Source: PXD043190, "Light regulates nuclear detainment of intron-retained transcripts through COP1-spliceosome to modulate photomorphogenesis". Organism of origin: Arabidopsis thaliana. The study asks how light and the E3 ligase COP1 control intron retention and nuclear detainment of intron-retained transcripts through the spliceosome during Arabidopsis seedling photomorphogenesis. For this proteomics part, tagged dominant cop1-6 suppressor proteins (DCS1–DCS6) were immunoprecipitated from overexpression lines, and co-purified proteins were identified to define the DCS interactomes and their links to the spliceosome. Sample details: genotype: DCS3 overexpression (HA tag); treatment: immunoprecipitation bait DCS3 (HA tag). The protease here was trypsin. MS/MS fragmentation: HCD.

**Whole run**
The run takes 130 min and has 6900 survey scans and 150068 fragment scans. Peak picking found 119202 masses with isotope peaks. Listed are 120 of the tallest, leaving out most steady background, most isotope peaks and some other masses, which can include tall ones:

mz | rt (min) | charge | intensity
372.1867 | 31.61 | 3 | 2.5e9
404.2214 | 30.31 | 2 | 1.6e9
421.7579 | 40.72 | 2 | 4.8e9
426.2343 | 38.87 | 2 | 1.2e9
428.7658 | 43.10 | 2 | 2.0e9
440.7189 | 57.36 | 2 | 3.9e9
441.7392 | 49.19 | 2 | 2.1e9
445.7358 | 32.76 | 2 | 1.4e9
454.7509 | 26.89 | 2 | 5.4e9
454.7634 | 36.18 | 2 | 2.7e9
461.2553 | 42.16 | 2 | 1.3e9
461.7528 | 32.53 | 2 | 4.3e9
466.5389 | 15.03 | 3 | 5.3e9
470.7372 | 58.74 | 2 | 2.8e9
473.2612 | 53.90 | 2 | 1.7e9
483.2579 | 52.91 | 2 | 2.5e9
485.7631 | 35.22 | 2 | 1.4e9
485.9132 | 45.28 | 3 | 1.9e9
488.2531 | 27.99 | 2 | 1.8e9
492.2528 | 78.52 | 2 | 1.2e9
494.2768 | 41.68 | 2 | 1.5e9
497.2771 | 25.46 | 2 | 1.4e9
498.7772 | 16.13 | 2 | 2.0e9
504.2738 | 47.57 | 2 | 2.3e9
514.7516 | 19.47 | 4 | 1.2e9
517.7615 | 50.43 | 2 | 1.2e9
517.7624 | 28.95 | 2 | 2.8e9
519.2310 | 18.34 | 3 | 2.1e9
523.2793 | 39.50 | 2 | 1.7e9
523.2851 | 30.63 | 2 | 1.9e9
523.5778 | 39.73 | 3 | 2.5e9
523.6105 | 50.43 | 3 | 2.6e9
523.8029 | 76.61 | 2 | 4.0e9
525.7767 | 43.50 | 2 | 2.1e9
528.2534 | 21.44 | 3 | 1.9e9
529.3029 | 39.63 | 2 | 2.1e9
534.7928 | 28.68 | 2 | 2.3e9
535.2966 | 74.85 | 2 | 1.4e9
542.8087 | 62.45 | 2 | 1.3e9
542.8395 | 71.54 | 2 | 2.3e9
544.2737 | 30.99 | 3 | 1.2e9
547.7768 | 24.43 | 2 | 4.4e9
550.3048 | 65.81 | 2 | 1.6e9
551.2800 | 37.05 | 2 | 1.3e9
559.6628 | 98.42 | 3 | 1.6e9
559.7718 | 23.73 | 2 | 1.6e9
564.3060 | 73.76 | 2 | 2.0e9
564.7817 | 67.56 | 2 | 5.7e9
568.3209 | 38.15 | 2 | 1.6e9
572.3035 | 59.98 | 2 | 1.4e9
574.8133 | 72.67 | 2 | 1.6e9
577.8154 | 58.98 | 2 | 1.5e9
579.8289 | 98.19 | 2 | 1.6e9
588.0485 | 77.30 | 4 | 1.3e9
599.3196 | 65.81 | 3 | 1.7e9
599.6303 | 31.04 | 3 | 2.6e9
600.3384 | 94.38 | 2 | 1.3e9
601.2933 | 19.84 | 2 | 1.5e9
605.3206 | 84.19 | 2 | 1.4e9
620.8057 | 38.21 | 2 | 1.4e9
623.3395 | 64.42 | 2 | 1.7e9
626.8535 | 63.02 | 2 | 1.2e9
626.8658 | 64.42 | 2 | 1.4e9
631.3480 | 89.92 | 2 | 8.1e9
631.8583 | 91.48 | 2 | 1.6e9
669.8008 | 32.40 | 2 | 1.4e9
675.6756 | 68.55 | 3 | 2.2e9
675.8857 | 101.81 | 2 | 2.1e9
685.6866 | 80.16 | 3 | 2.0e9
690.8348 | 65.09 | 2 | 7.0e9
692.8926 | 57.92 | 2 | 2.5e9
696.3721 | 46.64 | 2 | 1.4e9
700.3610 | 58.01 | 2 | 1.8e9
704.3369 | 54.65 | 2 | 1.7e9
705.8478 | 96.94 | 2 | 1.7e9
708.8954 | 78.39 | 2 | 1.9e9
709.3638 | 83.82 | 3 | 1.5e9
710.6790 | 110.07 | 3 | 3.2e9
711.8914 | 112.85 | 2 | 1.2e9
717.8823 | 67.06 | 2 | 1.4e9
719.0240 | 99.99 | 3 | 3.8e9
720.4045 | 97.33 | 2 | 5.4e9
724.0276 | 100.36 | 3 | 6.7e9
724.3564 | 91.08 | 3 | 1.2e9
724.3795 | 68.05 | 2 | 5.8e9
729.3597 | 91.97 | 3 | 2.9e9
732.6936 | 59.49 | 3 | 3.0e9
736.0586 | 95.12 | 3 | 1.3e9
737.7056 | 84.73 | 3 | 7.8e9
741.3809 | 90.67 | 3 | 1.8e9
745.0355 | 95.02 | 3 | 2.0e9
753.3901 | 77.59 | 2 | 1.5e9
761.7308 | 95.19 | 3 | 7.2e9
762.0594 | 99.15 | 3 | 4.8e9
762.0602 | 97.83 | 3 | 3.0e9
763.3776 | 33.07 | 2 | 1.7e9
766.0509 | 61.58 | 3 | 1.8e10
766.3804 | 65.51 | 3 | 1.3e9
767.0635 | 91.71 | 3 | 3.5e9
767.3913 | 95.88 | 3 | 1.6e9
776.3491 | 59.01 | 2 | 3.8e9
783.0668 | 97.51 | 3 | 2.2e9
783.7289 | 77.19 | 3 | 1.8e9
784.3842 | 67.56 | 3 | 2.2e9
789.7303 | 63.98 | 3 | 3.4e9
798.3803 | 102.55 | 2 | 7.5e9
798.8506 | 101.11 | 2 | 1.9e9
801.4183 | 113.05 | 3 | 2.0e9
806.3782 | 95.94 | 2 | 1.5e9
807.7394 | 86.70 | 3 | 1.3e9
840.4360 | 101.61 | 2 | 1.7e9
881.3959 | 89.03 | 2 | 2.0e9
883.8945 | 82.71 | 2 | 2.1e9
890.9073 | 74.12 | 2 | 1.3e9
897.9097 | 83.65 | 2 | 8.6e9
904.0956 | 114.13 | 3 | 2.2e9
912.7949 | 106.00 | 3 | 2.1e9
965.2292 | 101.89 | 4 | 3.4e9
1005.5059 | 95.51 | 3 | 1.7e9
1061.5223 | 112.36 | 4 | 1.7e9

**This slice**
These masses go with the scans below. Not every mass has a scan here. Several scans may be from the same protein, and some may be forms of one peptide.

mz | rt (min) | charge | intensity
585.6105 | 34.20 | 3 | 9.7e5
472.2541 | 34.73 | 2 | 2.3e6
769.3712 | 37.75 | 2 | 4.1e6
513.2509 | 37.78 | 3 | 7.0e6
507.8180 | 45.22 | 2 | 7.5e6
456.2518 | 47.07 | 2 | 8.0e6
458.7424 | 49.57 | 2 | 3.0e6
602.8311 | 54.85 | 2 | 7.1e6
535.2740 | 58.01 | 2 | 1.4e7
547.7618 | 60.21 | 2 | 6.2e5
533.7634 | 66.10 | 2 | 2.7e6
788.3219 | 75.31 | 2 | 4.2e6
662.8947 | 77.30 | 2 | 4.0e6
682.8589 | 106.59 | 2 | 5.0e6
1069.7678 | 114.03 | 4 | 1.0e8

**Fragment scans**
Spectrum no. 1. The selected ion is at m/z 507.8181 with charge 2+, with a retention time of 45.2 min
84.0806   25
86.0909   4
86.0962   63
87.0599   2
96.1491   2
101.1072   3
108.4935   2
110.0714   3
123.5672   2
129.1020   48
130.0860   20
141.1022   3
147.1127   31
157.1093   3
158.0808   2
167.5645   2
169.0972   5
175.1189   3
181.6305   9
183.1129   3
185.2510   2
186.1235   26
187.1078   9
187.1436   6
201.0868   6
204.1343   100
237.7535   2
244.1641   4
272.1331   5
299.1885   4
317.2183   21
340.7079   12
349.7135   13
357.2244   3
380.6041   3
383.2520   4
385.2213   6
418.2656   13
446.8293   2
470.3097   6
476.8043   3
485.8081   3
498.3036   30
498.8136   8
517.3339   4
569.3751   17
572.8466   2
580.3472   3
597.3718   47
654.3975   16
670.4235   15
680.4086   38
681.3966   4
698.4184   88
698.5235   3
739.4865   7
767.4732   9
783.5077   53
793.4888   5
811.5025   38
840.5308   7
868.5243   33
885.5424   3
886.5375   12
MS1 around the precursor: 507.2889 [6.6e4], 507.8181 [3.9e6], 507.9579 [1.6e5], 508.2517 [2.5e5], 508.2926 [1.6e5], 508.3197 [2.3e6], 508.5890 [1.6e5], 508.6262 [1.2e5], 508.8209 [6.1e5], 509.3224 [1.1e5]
Assignments: 147.1127 (y1 +K) | 204.1343 (y2 +G) | 317.2183 (y3 +L) | 886.5375 (y9) | 698.4184 (b7) | 349.7135 (b7 2+) | 811.5025 (b8 +L) | 868.5243 (b9 +G) | 129.1020 (y1-H2O) | 130.0860 (y1-NH3) | 186.1235 (y2-H2O) | 187.1078 (y2-NH3) | 680.4086 (b7-H2O) | 681.3966 (b7-NH3) | 340.7079 (b7-H2O 2+) | 793.4888 (b8-H2O) | 101.1072 (a1) | 670.4235 (a7) | 783.5077 (a8) | 840.5308 (a9) | 498.8136 (precursor-H2O 2+) | 84.0806 (K-NH3 immonium) | 86.0962 (L/I immonium)
Sequence: KLNTLAGLGK
Match confidence: 0.40
Not ruled out: none of these [0.60]
Source protein: Disease resistance-like protein CSA1 (CSA1, F4KIF3), if the peptide is right

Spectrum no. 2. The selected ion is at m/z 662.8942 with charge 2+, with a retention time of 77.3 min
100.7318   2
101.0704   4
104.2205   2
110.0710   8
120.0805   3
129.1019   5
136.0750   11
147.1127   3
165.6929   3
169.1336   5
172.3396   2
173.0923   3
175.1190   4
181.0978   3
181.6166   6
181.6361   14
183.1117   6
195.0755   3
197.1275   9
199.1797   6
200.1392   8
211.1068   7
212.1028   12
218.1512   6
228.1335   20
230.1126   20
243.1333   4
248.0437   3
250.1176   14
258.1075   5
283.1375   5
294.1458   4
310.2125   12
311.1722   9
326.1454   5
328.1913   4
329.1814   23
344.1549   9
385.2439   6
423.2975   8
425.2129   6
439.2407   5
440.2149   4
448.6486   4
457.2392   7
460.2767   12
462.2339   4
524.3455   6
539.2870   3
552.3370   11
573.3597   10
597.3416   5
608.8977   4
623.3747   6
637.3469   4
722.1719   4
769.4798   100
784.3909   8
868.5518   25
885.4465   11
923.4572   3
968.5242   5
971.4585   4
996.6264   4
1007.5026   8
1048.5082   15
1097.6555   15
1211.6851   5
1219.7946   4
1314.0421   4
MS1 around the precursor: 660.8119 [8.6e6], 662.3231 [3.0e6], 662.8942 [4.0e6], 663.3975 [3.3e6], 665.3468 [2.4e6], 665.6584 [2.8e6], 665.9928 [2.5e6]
Assignments: 147.1127 (y1 +K) | 218.1512 (y2 +A) | 460.2767 (y4 +LE) | 573.3597 (y5 +I) | 769.4798 (y7 +PV) | 385.2439 (y7 2+) | 868.5518 (y8 +V) | 1097.6555 (y10 +TQ) | 228.1335 (b2 +IN) | 329.1814 (b3 +T) | 457.2392 (b4 +Q) | 129.1019 (y1-H2O) | 597.3416 (y11-H2O 2+) | 211.1068 (b2-NH3) | 311.1722 (b3-H2O) | 440.2149 (b4-NH3) | 539.2870 (b5-NH3) | 200.1392 (a2) | 169.1336 (VP-CO internal) | 197.1275 (VP internal) | 212.1028 (TQ-H2O internal) | 230.1126 (TQ internal) | 243.1333 (LE internal) | 310.2125 (PVI internal) | 326.1454 (NTQ-H2O internal) | 344.1549 (NTQ internal) | 423.2975 (PVIL internal) | 552.3370 (PVILE internal) | 623.3747 (PVILEA internal) | 101.0704 (Q immonium)
Sequence: INTQVPVILEAK
Match confidence: 0.99
Not ruled out: n/a
Source protein: Elongator complex protein 4 (ELP4, Q9C778)

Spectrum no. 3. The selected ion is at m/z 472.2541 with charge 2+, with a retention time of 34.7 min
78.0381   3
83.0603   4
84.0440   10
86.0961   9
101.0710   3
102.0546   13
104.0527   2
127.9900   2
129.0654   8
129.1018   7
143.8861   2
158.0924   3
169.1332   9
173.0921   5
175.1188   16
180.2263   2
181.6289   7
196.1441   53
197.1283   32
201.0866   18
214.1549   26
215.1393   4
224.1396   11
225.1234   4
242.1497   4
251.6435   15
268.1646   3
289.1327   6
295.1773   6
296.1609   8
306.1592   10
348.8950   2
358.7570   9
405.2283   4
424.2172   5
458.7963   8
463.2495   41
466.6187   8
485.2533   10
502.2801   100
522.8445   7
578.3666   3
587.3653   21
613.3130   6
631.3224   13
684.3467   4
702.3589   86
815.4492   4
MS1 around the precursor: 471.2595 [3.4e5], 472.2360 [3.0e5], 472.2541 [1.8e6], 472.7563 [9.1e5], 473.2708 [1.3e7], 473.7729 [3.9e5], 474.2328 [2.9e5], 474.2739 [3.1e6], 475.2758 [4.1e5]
Assignments: 175.1188 (y1 +R) | 306.1592 (y2 +M) | 405.2283 (y3 +V) | 502.2801 (y4 +P) | 251.6435 (y4 2+) | 631.3224 (y5 +E) | 702.3589 (y6 +A) | 815.4492 (y7 +I) | 242.1497 (b2 +QI) | 158.0924 (y1-NH3) | 289.1327 (y2-NH3) | 485.2533 (y4-NH3) | 613.3130 (y5-H2O) | 684.3467 (y6-H2O) | 224.1396 (b2-H2O) | 225.1234 (b2-NH3) | 295.1773 (b3-H2O) | 296.1609 (b3-NH3) | 424.2172 (b4-H2O) | 101.0710 (a1) | 214.1549 (a2) | 463.2495 (precursor-H2O 2+) | 169.1332 (PV-CO internal) | 173.0921 (AE-CO internal) | 197.1283 (PV internal) | 201.0866 (AE internal) | 84.0440 (E-H2O immonium) | 86.0961 (L/I immonium) | 102.0546 (E immonium) | 104.0527 (M immonium)
Sequence: QIAEPVMR
Match confidence: 0.99
Not ruled out: n/a
Source protein: Alpha,alpha-trehalose-phosphate synthase [UDP-forming] 5 (TPS5, O23617)

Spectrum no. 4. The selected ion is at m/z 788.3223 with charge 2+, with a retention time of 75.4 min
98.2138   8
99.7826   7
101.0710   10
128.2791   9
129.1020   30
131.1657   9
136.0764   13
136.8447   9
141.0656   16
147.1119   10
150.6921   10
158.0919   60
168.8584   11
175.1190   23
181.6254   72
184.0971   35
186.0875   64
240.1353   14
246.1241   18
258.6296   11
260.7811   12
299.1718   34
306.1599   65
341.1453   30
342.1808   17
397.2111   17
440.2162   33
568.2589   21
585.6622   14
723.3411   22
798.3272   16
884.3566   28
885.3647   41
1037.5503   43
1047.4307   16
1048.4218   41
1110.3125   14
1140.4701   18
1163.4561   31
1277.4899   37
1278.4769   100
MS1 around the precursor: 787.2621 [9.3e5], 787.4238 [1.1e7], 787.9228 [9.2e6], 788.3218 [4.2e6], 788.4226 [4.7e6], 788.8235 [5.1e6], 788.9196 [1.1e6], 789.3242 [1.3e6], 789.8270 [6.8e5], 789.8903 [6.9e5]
Assignments: 175.1190 (y1 +R) | 306.1599 (y2 +M) | 568.2589 (y4 +FD) | 884.3566 (y7 +SND) | 1047.4307 (y8 +Y) | 186.0875 (b2 +NA) | 299.1718 (b3 +I) | 158.0919 (a2) | 136.0764 (Y immonium)
Sequence: NAIDDYSNDFDMR
Match confidence: 0.99
Not ruled out: n/a
Source protein: Elongator complex protein 4 (ELP4, Q9C778)

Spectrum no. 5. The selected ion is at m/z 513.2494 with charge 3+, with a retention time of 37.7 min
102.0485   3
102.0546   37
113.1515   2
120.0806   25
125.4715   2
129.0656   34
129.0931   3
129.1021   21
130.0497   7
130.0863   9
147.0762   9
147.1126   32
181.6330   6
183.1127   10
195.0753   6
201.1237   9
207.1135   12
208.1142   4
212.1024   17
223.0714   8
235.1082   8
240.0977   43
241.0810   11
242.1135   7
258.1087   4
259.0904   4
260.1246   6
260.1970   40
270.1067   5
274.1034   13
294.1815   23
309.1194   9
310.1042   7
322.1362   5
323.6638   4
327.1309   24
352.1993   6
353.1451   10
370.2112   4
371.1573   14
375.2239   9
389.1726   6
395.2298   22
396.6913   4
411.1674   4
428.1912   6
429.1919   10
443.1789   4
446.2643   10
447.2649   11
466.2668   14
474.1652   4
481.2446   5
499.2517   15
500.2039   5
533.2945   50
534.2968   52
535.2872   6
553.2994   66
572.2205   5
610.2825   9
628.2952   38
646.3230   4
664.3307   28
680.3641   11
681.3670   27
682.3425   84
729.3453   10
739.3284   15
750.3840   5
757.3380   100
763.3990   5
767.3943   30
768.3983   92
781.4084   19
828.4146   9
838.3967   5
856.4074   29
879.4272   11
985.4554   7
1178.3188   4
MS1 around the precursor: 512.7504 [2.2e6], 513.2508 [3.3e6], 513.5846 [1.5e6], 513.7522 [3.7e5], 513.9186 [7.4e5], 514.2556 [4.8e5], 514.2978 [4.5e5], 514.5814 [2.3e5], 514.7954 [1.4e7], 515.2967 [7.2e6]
Assignments: 147.1126 (y1 +K) | 294.1815 (y2 +F) | 395.2298 (y3 +T) | 466.2668 (y4 +A) | 553.2994 (y5 +S) | 682.3425 (y6 +E) | 781.4084 (y7 +V) | 370.2112 (b4) | 499.2517 (b5 +E) | 628.2952 (b6 +E) | 757.3380 (b7 +E) | 856.4074 (b8 +V) | 985.4554 (b9 +E) | 129.1021 (y1-H2O) | 130.0863 (y1-NH3) | 535.2872 (y5-H2O) | 664.3307 (y6-H2O) | 763.3990 (y7-H2O) | 352.1993 (b4-H2O) | 481.2446 (b5-H2O) | 610.2825 (b6-H2O) | 739.3284 (b7-H2O) | 838.3967 (b8-H2O) | 729.3453 (a7) | 828.4146 (a8) | 242.1135 (GPS internal) | 260.1246 (SAT internal) | 371.1573 (GPSE internal) | 443.1789 (PSEE internal) | 572.2205 (PSEEE internal) | 102.0546 (E immonium) | 120.0806 (F immonium)
Sequence: KGPSEEEVESATFK
Match confidence: 0.99
Not ruled out: n/a
Source protein: Probable mitochondrial saccharopine dehydrogenase-like oxidoreductase At5g39410 (At5g39410, Q8LGI2)

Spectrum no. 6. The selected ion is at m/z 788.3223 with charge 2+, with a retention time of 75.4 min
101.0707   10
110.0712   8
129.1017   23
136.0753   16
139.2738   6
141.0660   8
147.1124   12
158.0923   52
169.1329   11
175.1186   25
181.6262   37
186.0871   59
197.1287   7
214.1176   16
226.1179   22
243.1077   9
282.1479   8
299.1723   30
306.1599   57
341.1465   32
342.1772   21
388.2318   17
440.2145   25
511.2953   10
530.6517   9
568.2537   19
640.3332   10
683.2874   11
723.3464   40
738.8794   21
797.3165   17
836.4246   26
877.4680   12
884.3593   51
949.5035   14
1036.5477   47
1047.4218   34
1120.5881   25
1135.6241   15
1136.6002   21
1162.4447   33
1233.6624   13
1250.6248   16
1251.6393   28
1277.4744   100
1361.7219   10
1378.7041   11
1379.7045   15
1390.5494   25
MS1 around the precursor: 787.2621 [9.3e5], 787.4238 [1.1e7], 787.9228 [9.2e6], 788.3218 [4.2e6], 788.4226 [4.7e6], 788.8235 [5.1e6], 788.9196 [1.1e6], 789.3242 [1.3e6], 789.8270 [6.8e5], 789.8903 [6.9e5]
The same precursor as scan 4 and at about the same time. Recurring here: that scan's b2, b3, y1, y2, y4, y7 and y8.
Assignments: 175.1186 (y1 +R) | 306.1599 (y2 +M) | 568.2537 (y4 +FD) | 683.2874 (y5 +D) | 797.3165 (y6 +N) | 884.3593 (y7 +S) | 1047.4218 (y8 +Y) | 1162.4447 (y9 +D) | 1277.4744 (y10 +D) | 1390.5494 (y11 +I) | 186.0871 (b2 +NA) | 299.1723 (b3 +I) | 282.1479 (b3-NH3) | 158.0923 (a2) | 136.0753 (Y immonium)
Sequence: NAIDDYSNDFDMR
Match confidence: 0.99
Not ruled out: n/a
Source protein: Elongator complex protein 4 (ELP4, Q9C778)

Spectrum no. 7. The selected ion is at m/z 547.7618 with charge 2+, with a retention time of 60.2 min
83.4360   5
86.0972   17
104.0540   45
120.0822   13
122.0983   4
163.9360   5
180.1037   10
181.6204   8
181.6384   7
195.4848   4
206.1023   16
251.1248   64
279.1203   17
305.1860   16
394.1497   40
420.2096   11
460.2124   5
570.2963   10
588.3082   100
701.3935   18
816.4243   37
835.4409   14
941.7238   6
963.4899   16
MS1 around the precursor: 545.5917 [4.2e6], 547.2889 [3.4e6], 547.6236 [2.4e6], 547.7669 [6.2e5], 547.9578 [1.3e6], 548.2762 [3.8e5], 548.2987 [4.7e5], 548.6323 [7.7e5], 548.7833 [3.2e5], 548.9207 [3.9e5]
Assignments: 305.1860 (y3 +GTK) | 420.2096 (y4 +D) | 588.3082 (y6 +PA) | 701.3935 (y7 +I) | 816.4243 (y8 +D) | 963.4899 (y9 +F) | 279.1203 (b2 +MF) | 394.1497 (b3 +D) | 570.2963 (y6-H2O) | 251.1248 (a2) | 86.0972 (L/I immonium) | 104.0540 (M immonium) | 120.0822 (F immonium)
Sequence: MFDIPADGTK
Match confidence: 0.99
Not ruled out: n/a
Source protein: Uncharacterized membrane protein At1g16860 (At1g16860, Q9FZ45)

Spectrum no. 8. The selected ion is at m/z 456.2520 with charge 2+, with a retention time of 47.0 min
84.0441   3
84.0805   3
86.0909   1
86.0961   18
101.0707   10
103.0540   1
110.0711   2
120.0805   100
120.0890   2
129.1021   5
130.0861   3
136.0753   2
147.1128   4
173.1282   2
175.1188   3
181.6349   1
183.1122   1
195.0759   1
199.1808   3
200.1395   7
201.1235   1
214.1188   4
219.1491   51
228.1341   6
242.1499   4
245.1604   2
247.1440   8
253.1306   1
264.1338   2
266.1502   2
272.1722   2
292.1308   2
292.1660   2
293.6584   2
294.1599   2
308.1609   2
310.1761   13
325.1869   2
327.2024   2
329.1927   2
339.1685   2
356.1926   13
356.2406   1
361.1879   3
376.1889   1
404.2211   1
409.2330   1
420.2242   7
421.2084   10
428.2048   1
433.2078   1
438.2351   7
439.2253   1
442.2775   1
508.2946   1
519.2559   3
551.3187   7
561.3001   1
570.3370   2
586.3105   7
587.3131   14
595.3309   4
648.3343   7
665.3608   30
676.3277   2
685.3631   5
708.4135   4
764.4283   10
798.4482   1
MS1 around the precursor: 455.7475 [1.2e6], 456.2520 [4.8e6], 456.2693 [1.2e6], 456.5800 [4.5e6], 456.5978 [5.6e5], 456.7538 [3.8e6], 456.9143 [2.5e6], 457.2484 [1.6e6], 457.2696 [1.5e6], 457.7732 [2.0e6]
Assignments: 147.1128 (y1 +K) | 310.1761 (y2 +Y) | 438.2351 (y3 +Q) | 551.3187 (y4 +L) | 665.3608 (y5 +N) | 764.4283 (y6 +V) | 247.1440 (b2 +FV) | 361.1879 (b3 +N) | 129.1021 (y1-H2O) | 130.0861 (y1-NH3) | 292.1660 (y2-H2O) | 420.2242 (y3-H2O) | 421.2084 (y3-NH3) | 648.3343 (y5-NH3) | 219.1491 (a2) | 200.1395 (NL-CO internal) | 214.1188 (VN internal) | 228.1341 (NL internal) | 242.1499 (LQ internal) | 264.1338 (QY-CO internal) | 292.1308 (QY internal) | 327.2024 (VNL internal) | 356.1926 (NLQ internal) | 519.2559 (NLQY internal) | 84.0441 (Q-NH3 immonium) | 84.0805 (K-NH3 immonium) | 86.0961 (L/I immonium) | 101.0707 (Q immonium) | 120.0805 (F immonium) | 136.0753 (Y immonium)
Sequence: FVNLQYK
Match confidence: 0.99
Not ruled out: n/a
Source protein: Large ribosomal subunit protein bL28c (RPL28, O22795)

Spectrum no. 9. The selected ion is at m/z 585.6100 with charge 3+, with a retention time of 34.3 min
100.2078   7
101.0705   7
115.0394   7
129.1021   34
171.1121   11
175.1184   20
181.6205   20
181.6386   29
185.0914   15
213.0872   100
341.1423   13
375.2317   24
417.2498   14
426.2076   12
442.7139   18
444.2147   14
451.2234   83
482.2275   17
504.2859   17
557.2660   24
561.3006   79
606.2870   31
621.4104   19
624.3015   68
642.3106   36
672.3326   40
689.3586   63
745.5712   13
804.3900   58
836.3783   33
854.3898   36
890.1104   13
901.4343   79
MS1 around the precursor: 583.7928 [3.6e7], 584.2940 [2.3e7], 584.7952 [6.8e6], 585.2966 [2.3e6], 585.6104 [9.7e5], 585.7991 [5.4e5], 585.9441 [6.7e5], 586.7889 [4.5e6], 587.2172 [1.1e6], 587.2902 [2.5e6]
Assignments: 175.1184 (y1 +R) | 375.2317 (y3 +SL) | 504.2859 (y4 +E) | 561.3006 (y5 +G) | 689.3586 (y6 +Q) | 804.3900 (y7 +D) | 901.4343 (y8 +P) | 451.2234 (y8 2+) | 557.2660 (y10 2+ +PD) | 642.3106 (b6) | 854.3898 (b8 +PD) | 672.3326 (y6-NH3) | 442.7139 (y8-NH3 2+) | 624.3015 (b6-H2O) | 836.3783 (b8-H2O) | 185.0914 (PD-CO internal) | 213.0872 (PD internal) | 482.2275 (PTAPD internal) | 101.0705 (Q immonium)
Sequence: EDKPTAPDPDQGESLR
Match confidence: 0.99
Not ruled out: n/a
Source protein: Elongator complex protein 4 (ELP4, Q9C778)

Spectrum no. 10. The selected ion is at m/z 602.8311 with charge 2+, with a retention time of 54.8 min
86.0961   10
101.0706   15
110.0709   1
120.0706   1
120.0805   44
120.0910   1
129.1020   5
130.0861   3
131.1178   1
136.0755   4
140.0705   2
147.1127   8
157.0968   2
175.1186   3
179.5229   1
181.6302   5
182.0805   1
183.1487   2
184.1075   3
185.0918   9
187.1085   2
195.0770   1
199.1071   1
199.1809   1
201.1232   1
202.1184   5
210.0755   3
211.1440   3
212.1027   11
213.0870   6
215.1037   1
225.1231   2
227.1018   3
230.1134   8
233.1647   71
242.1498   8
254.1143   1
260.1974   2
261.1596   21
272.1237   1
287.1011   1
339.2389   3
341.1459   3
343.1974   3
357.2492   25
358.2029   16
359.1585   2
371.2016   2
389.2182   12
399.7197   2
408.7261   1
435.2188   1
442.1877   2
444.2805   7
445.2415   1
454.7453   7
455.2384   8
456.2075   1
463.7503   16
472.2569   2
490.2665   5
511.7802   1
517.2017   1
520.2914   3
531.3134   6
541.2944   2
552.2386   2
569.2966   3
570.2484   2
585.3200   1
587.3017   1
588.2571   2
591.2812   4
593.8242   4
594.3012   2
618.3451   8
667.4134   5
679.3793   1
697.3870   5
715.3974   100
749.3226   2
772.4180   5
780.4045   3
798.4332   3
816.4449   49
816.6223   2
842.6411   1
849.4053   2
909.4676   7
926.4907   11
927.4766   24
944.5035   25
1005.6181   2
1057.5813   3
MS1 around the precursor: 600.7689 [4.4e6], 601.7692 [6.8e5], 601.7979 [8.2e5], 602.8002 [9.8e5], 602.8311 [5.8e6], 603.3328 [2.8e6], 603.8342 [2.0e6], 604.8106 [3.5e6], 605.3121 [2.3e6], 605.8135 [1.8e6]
Assignments: 147.1127 (y1 +K) | 260.1974 (y2 +L) | 357.2492 (y3 +P) | 444.2805 (y4 +S) | 531.3134 (y5 +S) | 618.3451 (y6 +S) | 715.3974 (y7 +P) | 358.2029 (y7 2+) | 816.4449 (y8 +T) | 408.7261 (y8 2+) | 944.5035 (y9 +Q) | 1057.5813 (y10 +L) | 261.1596 (b2 +FL) | 389.2182 (b3 +Q) | 490.2665 (b4 +T) | 129.1020 (y1-H2O) | 130.0861 (y1-NH3) | 339.2389 (y3-H2O) | 697.3870 (y7-H2O) | 798.4332 (y8-H2O) | 399.7197 (y8-H2O 2+) | 926.4907 (y9-H2O) | 927.4766 (y9-NH3) | 463.7503 (y9-H2O 2+) | 520.2914 (y10-H2O 2+) | 472.2569 (b4-H2O) | 233.1647 (a2) | 593.8242 (precursor-H2O 2+) | 157.0968 (PS-CO internal) | 183.1487 (PL-CO internal) | 185.0918 (PS internal) | 199.1071 (TP internal) | 202.1184 (QT-CO internal) | 211.1440 (PL internal) | 212.1027 (QT-H2O internal) | 230.1134 (QT internal) | 242.1498 (LQ internal) | 254.1143 (PSS-H2O internal) | 272.1237 (PSS internal) | 343.1974 (LQT internal) | 359.1585 (PSSS internal) | 456.2075 (PSSSP internal) | 569.2966 (PSSSPL internal) | 86.0961 (L/I immonium) | 101.0706 (Q immonium) | 120.0805 (F immonium)
Sequence: FLQTPSSSPLK
Match confidence: 0.99
Not ruled out: n/a
Source protein: Probable mitochondrial saccharopine dehydrogenase-like oxidoreductase At5g39410 (At5g39410, Q8LGI2)

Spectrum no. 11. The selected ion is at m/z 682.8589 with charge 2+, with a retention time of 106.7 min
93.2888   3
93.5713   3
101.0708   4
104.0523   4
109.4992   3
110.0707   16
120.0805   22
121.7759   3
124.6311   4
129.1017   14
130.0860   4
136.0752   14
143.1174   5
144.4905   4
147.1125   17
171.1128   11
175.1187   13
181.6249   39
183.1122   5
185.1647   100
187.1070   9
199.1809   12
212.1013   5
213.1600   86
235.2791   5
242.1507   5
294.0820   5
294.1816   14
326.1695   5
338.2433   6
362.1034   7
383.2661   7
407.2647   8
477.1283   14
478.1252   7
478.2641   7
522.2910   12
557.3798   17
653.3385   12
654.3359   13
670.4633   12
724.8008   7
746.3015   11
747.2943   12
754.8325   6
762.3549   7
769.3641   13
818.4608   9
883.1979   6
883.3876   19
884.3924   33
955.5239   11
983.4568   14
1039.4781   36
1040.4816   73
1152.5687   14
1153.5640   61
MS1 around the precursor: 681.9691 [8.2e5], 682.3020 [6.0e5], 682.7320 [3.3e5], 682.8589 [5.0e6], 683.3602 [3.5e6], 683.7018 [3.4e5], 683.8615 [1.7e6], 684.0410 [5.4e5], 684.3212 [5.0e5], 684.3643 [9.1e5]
Assignments: 147.1125 (y1 +K) | 294.1816 (y2 +F) | 407.2647 (y3 +I) | 522.2910 (y4 +D) | 653.3385 (y5 +M) | 883.3876 (y7 +DD) | 1039.4781 (y9 +GV) | 1152.5687 (y10 +L) | 213.1600 (b2 +VL) | 383.2661 (b4 +LG) | 129.1017 (y1-H2O) | 130.0860 (y1-NH3) | 185.1647 (a2) | 362.1034 (DDM internal) | 477.1283 (DDMD internal) | 104.0523 (M immonium) | 120.0805 (F immonium)
Sequence: VLLGVDDMDIFK
Match confidence: 0.80
Not ruled out: VILGVDDMDIFK [0.15]
Leucine and isoleucine cannot be told apart here.
Source protein: Alpha,alpha-trehalose-phosphate synthase [UDP-forming] 5 (TPS5, O23617)

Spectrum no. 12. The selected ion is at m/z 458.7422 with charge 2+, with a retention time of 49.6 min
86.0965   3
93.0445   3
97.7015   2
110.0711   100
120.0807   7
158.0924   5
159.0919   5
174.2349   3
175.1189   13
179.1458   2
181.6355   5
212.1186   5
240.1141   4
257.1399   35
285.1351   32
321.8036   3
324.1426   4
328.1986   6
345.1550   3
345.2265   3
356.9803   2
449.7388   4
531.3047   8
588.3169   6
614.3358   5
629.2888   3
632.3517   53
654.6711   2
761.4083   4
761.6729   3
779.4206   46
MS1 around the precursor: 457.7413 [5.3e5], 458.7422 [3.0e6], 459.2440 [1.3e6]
Assignments: 175.1189 (y1 +R) | 345.2265 (y3 +GL) | 531.3047 (y4 +W) | 632.3517 (y5 +T) | 779.4206 (y6 +F) | 285.1351 (b2 +HF) | 629.2888 (b5 +TWG) | 158.0924 (y1-NH3) | 328.1986 (y3-NH3) | 614.3358 (y5-H2O) | 761.4083 (y6-H2O) | 257.1399 (a2) | 449.7388 (precursor-H2O 2+) | 345.1550 (TWG internal) | 86.0965 (L/I immonium) | 110.0711 (H immonium) | 120.0807 (F immonium) | 159.0919 (W immonium)
Sequence: HFTWGLR
Match confidence: 0.99
Not ruled out: n/a
Source protein: Uncharacterized membrane protein At1g16860 (At1g16860, Q9FZ45)

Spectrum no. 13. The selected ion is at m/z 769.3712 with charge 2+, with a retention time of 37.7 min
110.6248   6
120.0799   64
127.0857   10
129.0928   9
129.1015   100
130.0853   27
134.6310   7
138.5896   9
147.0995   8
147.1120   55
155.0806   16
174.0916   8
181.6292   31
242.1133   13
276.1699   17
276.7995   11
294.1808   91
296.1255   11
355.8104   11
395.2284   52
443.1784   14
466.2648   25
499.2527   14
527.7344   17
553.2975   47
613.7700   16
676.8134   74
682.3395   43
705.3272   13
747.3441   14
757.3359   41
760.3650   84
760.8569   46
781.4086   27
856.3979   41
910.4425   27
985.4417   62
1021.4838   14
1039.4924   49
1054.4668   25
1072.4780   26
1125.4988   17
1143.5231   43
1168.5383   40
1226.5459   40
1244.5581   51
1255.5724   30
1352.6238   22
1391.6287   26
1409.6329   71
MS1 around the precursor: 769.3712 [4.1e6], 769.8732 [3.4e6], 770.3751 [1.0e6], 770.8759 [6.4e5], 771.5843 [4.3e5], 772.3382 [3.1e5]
Same neutral mass as scan 5, in a different charge state and at about the same time. Shared peaks include that scan's b9, y1, y2, y3, y4, y5, y6 and y7.
Assignments: 147.1120 (y1 +K) | 294.1808 (y2 +F) | 395.2284 (y3 +T) | 466.2648 (y4 +A) | 553.2975 (y5 +S) | 682.3395 (y6 +E) | 781.4086 (y7 +V) | 910.4425 (y8 +E) | 1039.4924 (y9 +E) | 1168.5383 (y10 +E) | 1255.5724 (y11 +S) | 1352.6238 (y12 +P) | 676.8134 (y12 2+) | 1409.6329 (y13 +G) | 705.3272 (y13 2+) | 499.2527 (b5) | 757.3359 (b7 +EE) | 856.3979 (b8 +V) | 985.4417 (b9 +E) | 1072.4780 (b10 +S) | 1143.5231 (b11 +A) | 1244.5581 (b12 +T) | 1391.6287 (b13 +F) | 129.1015 (y1-H2O) | 130.0853 (y1-NH3) | 276.1699 (y2-H2O) | 1021.4838 (y9-H2O) | 1054.4668 (b10-H2O) | 527.7344 (b10-H2O 2+) | 1125.4988 (b11-H2O) | 1226.5459 (b12-H2O) | 613.7700 (b12-H2O 2+) | 760.3650 (precursor-H2O 2+) | 760.8569 (precursor-NH3 2+) | 127.0857 (GP-CO internal) | 155.0806 (GP internal) | 242.1133 (GPS internal) | 443.1784 (PSEE internal) | 120.0799 (F immonium)
Sequence: KGPSEEEVESATFK
Match confidence: 0.99
Not ruled out: n/a
Source protein: Probable mitochondrial saccharopine dehydrogenase-like oxidoreductase At5g39410 (At5g39410, Q8LGI2)

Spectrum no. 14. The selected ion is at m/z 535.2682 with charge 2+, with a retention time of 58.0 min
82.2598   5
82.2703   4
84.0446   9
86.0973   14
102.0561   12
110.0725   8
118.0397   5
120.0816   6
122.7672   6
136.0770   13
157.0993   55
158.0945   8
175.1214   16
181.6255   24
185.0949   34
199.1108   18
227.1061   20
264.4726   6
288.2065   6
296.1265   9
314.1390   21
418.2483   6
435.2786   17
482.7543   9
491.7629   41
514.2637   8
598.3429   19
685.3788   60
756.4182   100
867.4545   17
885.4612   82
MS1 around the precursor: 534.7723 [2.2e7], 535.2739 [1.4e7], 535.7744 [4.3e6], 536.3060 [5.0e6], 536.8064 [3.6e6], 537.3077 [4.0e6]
Assignments: 175.1214 (y1 +R) | 288.2065 (y2 +L) | 435.2786 (y3 +F) | 598.3429 (y4 +Y) | 685.3788 (y5 +S) | 756.4182 (y6 +A) | 885.4612 (y7 +E) | 491.7629 (y8 2+ +P) | 185.0949 (b2 +SP) | 314.1390 (b3 +E) | 158.0945 (y1-NH3) | 418.2483 (y3-NH3) | 867.4545 (y7-H2O) | 482.7543 (y8-H2O 2+) | 296.1265 (b3-H2O) | 157.0993 (a2) | 199.1108 (PE-CO internal) | 227.1061 (PE internal) | 84.0446 (E-H2O immonium) | 86.0973 (L/I immonium) | 102.0561 (E immonium) | 120.0816 (F immonium) | 136.0770 (Y immonium)
Sequence: SPEASYFLR
Match confidence: 0.99
Not ruled out: n/a
Source protein: Pentatricopeptide repeat-containing protein At3g26630, chloroplastic (PCMP-A6, Q38959)

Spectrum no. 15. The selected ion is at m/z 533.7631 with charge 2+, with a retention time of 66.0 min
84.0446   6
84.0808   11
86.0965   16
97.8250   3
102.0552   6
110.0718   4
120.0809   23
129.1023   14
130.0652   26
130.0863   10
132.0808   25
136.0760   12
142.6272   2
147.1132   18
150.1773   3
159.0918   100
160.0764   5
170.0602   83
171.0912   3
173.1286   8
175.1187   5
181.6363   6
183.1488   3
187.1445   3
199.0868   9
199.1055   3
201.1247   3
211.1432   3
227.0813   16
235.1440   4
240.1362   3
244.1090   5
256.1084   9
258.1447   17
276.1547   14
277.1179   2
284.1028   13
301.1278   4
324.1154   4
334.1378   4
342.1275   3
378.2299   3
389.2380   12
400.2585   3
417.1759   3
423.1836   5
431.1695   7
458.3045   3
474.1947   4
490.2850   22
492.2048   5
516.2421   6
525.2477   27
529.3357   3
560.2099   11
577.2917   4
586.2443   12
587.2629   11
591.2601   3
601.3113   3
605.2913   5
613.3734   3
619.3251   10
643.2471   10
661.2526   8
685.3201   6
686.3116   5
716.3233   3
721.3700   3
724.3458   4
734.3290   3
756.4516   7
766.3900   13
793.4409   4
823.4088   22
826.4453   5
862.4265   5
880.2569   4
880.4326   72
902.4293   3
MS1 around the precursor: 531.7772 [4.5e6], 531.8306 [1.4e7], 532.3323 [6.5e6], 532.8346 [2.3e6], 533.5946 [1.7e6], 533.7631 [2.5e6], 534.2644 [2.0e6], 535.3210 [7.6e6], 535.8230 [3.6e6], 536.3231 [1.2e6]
Assignments: 147.1132 (y1 +K) | 276.1547 (y2 +E) | 389.2380 (y3 +L) | 490.2850 (y4 +T) | 619.3251 (y5 +E) | 766.3900 (y6 +F) | 823.4088 (y7 +G) | 880.4326 (y8 +G) | 244.1090 (b2 +WG) | 301.1278 (b3 +G) | 129.1023 (y1-H2O) | 130.0863 (y1-NH3) | 258.1447 (y2-H2O) | 601.3113 (y5-H2O) | 862.4265 (y8-H2O) | 525.2477 (precursor-NH3 2+) | 277.1179 (FE internal) | 334.1378 (GFE internal) | 84.0446 (E-H2O immonium) | 84.0808 (K-NH3 immonium) | 86.0965 (L/I immonium) | 102.0552 (E immonium) | 120.0809 (F immonium) | 159.0918 (W immonium)
Sequence: WGGFETLEK
Match confidence: 0.99
Not ruled out: n/a
Source protein: tRNA-uridine aminocarboxypropyltransferase (AT9943_LOCUS22198, A0A7G2FGA9)

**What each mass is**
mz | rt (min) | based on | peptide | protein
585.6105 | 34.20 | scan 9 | EDKPTAPDPDQGESLR | ELP4
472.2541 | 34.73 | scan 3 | QIAEPVMR | TPS5
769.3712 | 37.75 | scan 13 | KGPSEEEVESATFK | At5g39410
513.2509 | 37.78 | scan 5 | KGPSEEEVESATFK | At5g39410
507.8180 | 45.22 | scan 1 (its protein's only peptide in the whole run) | KLNTLAGLGK (only a guess) | CSA1, if the peptide is right (rests on one peptide)
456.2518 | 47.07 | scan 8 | FVNLQYK | RPL28
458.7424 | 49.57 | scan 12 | HFTWGLR | At1g16860
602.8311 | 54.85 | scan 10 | FLQTPSSSPLK | At5g39410
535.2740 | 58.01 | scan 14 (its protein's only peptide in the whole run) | SPEASYFLR | PCMP-A6 (rests on one peptide)
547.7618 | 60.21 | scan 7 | MFDIPADGTK | At1g16860
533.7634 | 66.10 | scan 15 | WGGFETLEK | tRNA-uridine aminocarboxypropyltransferase (A0A7G2FGA9)
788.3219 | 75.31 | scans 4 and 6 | NAIDDYSNDFDMR | ELP4
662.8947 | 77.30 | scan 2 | INTQVPVILEAK | ELP4
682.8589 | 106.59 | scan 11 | VLLGVDDMDIFK (I or L uncertain) | TPS5
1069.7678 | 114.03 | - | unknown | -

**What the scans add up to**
- Scans 2, 4, 6 and 9: 3 peptides of Elongator complex protein 4 (ELP4, Q9C778). These scans cover residues 111-126, 140-152 and 299-310 of its 355 residues.
- Scans 3 and 11: 2 peptides of Alpha,alpha-trehalose-phosphate synthase [UDP-forming] 5 (TPS5, O23617). These scans cover residues 336-347 and 683-690 of its 862 residues.
- Scans 5, 10 and 13: 2 peptides of Probable mitochondrial saccharopine dehydrogenase-like oxidoreductase At5g39410 (At5g39410, Q8LGI2). These scans cover residues 33-43 and 346-359 of its 454 residues.
- Scans 7 and 12: 2 peptides of Uncharacterized membrane protein At1g16860 (At1g16860, Q9FZ45). These scans cover residues 51-60 and 331-337 of its 474 residues.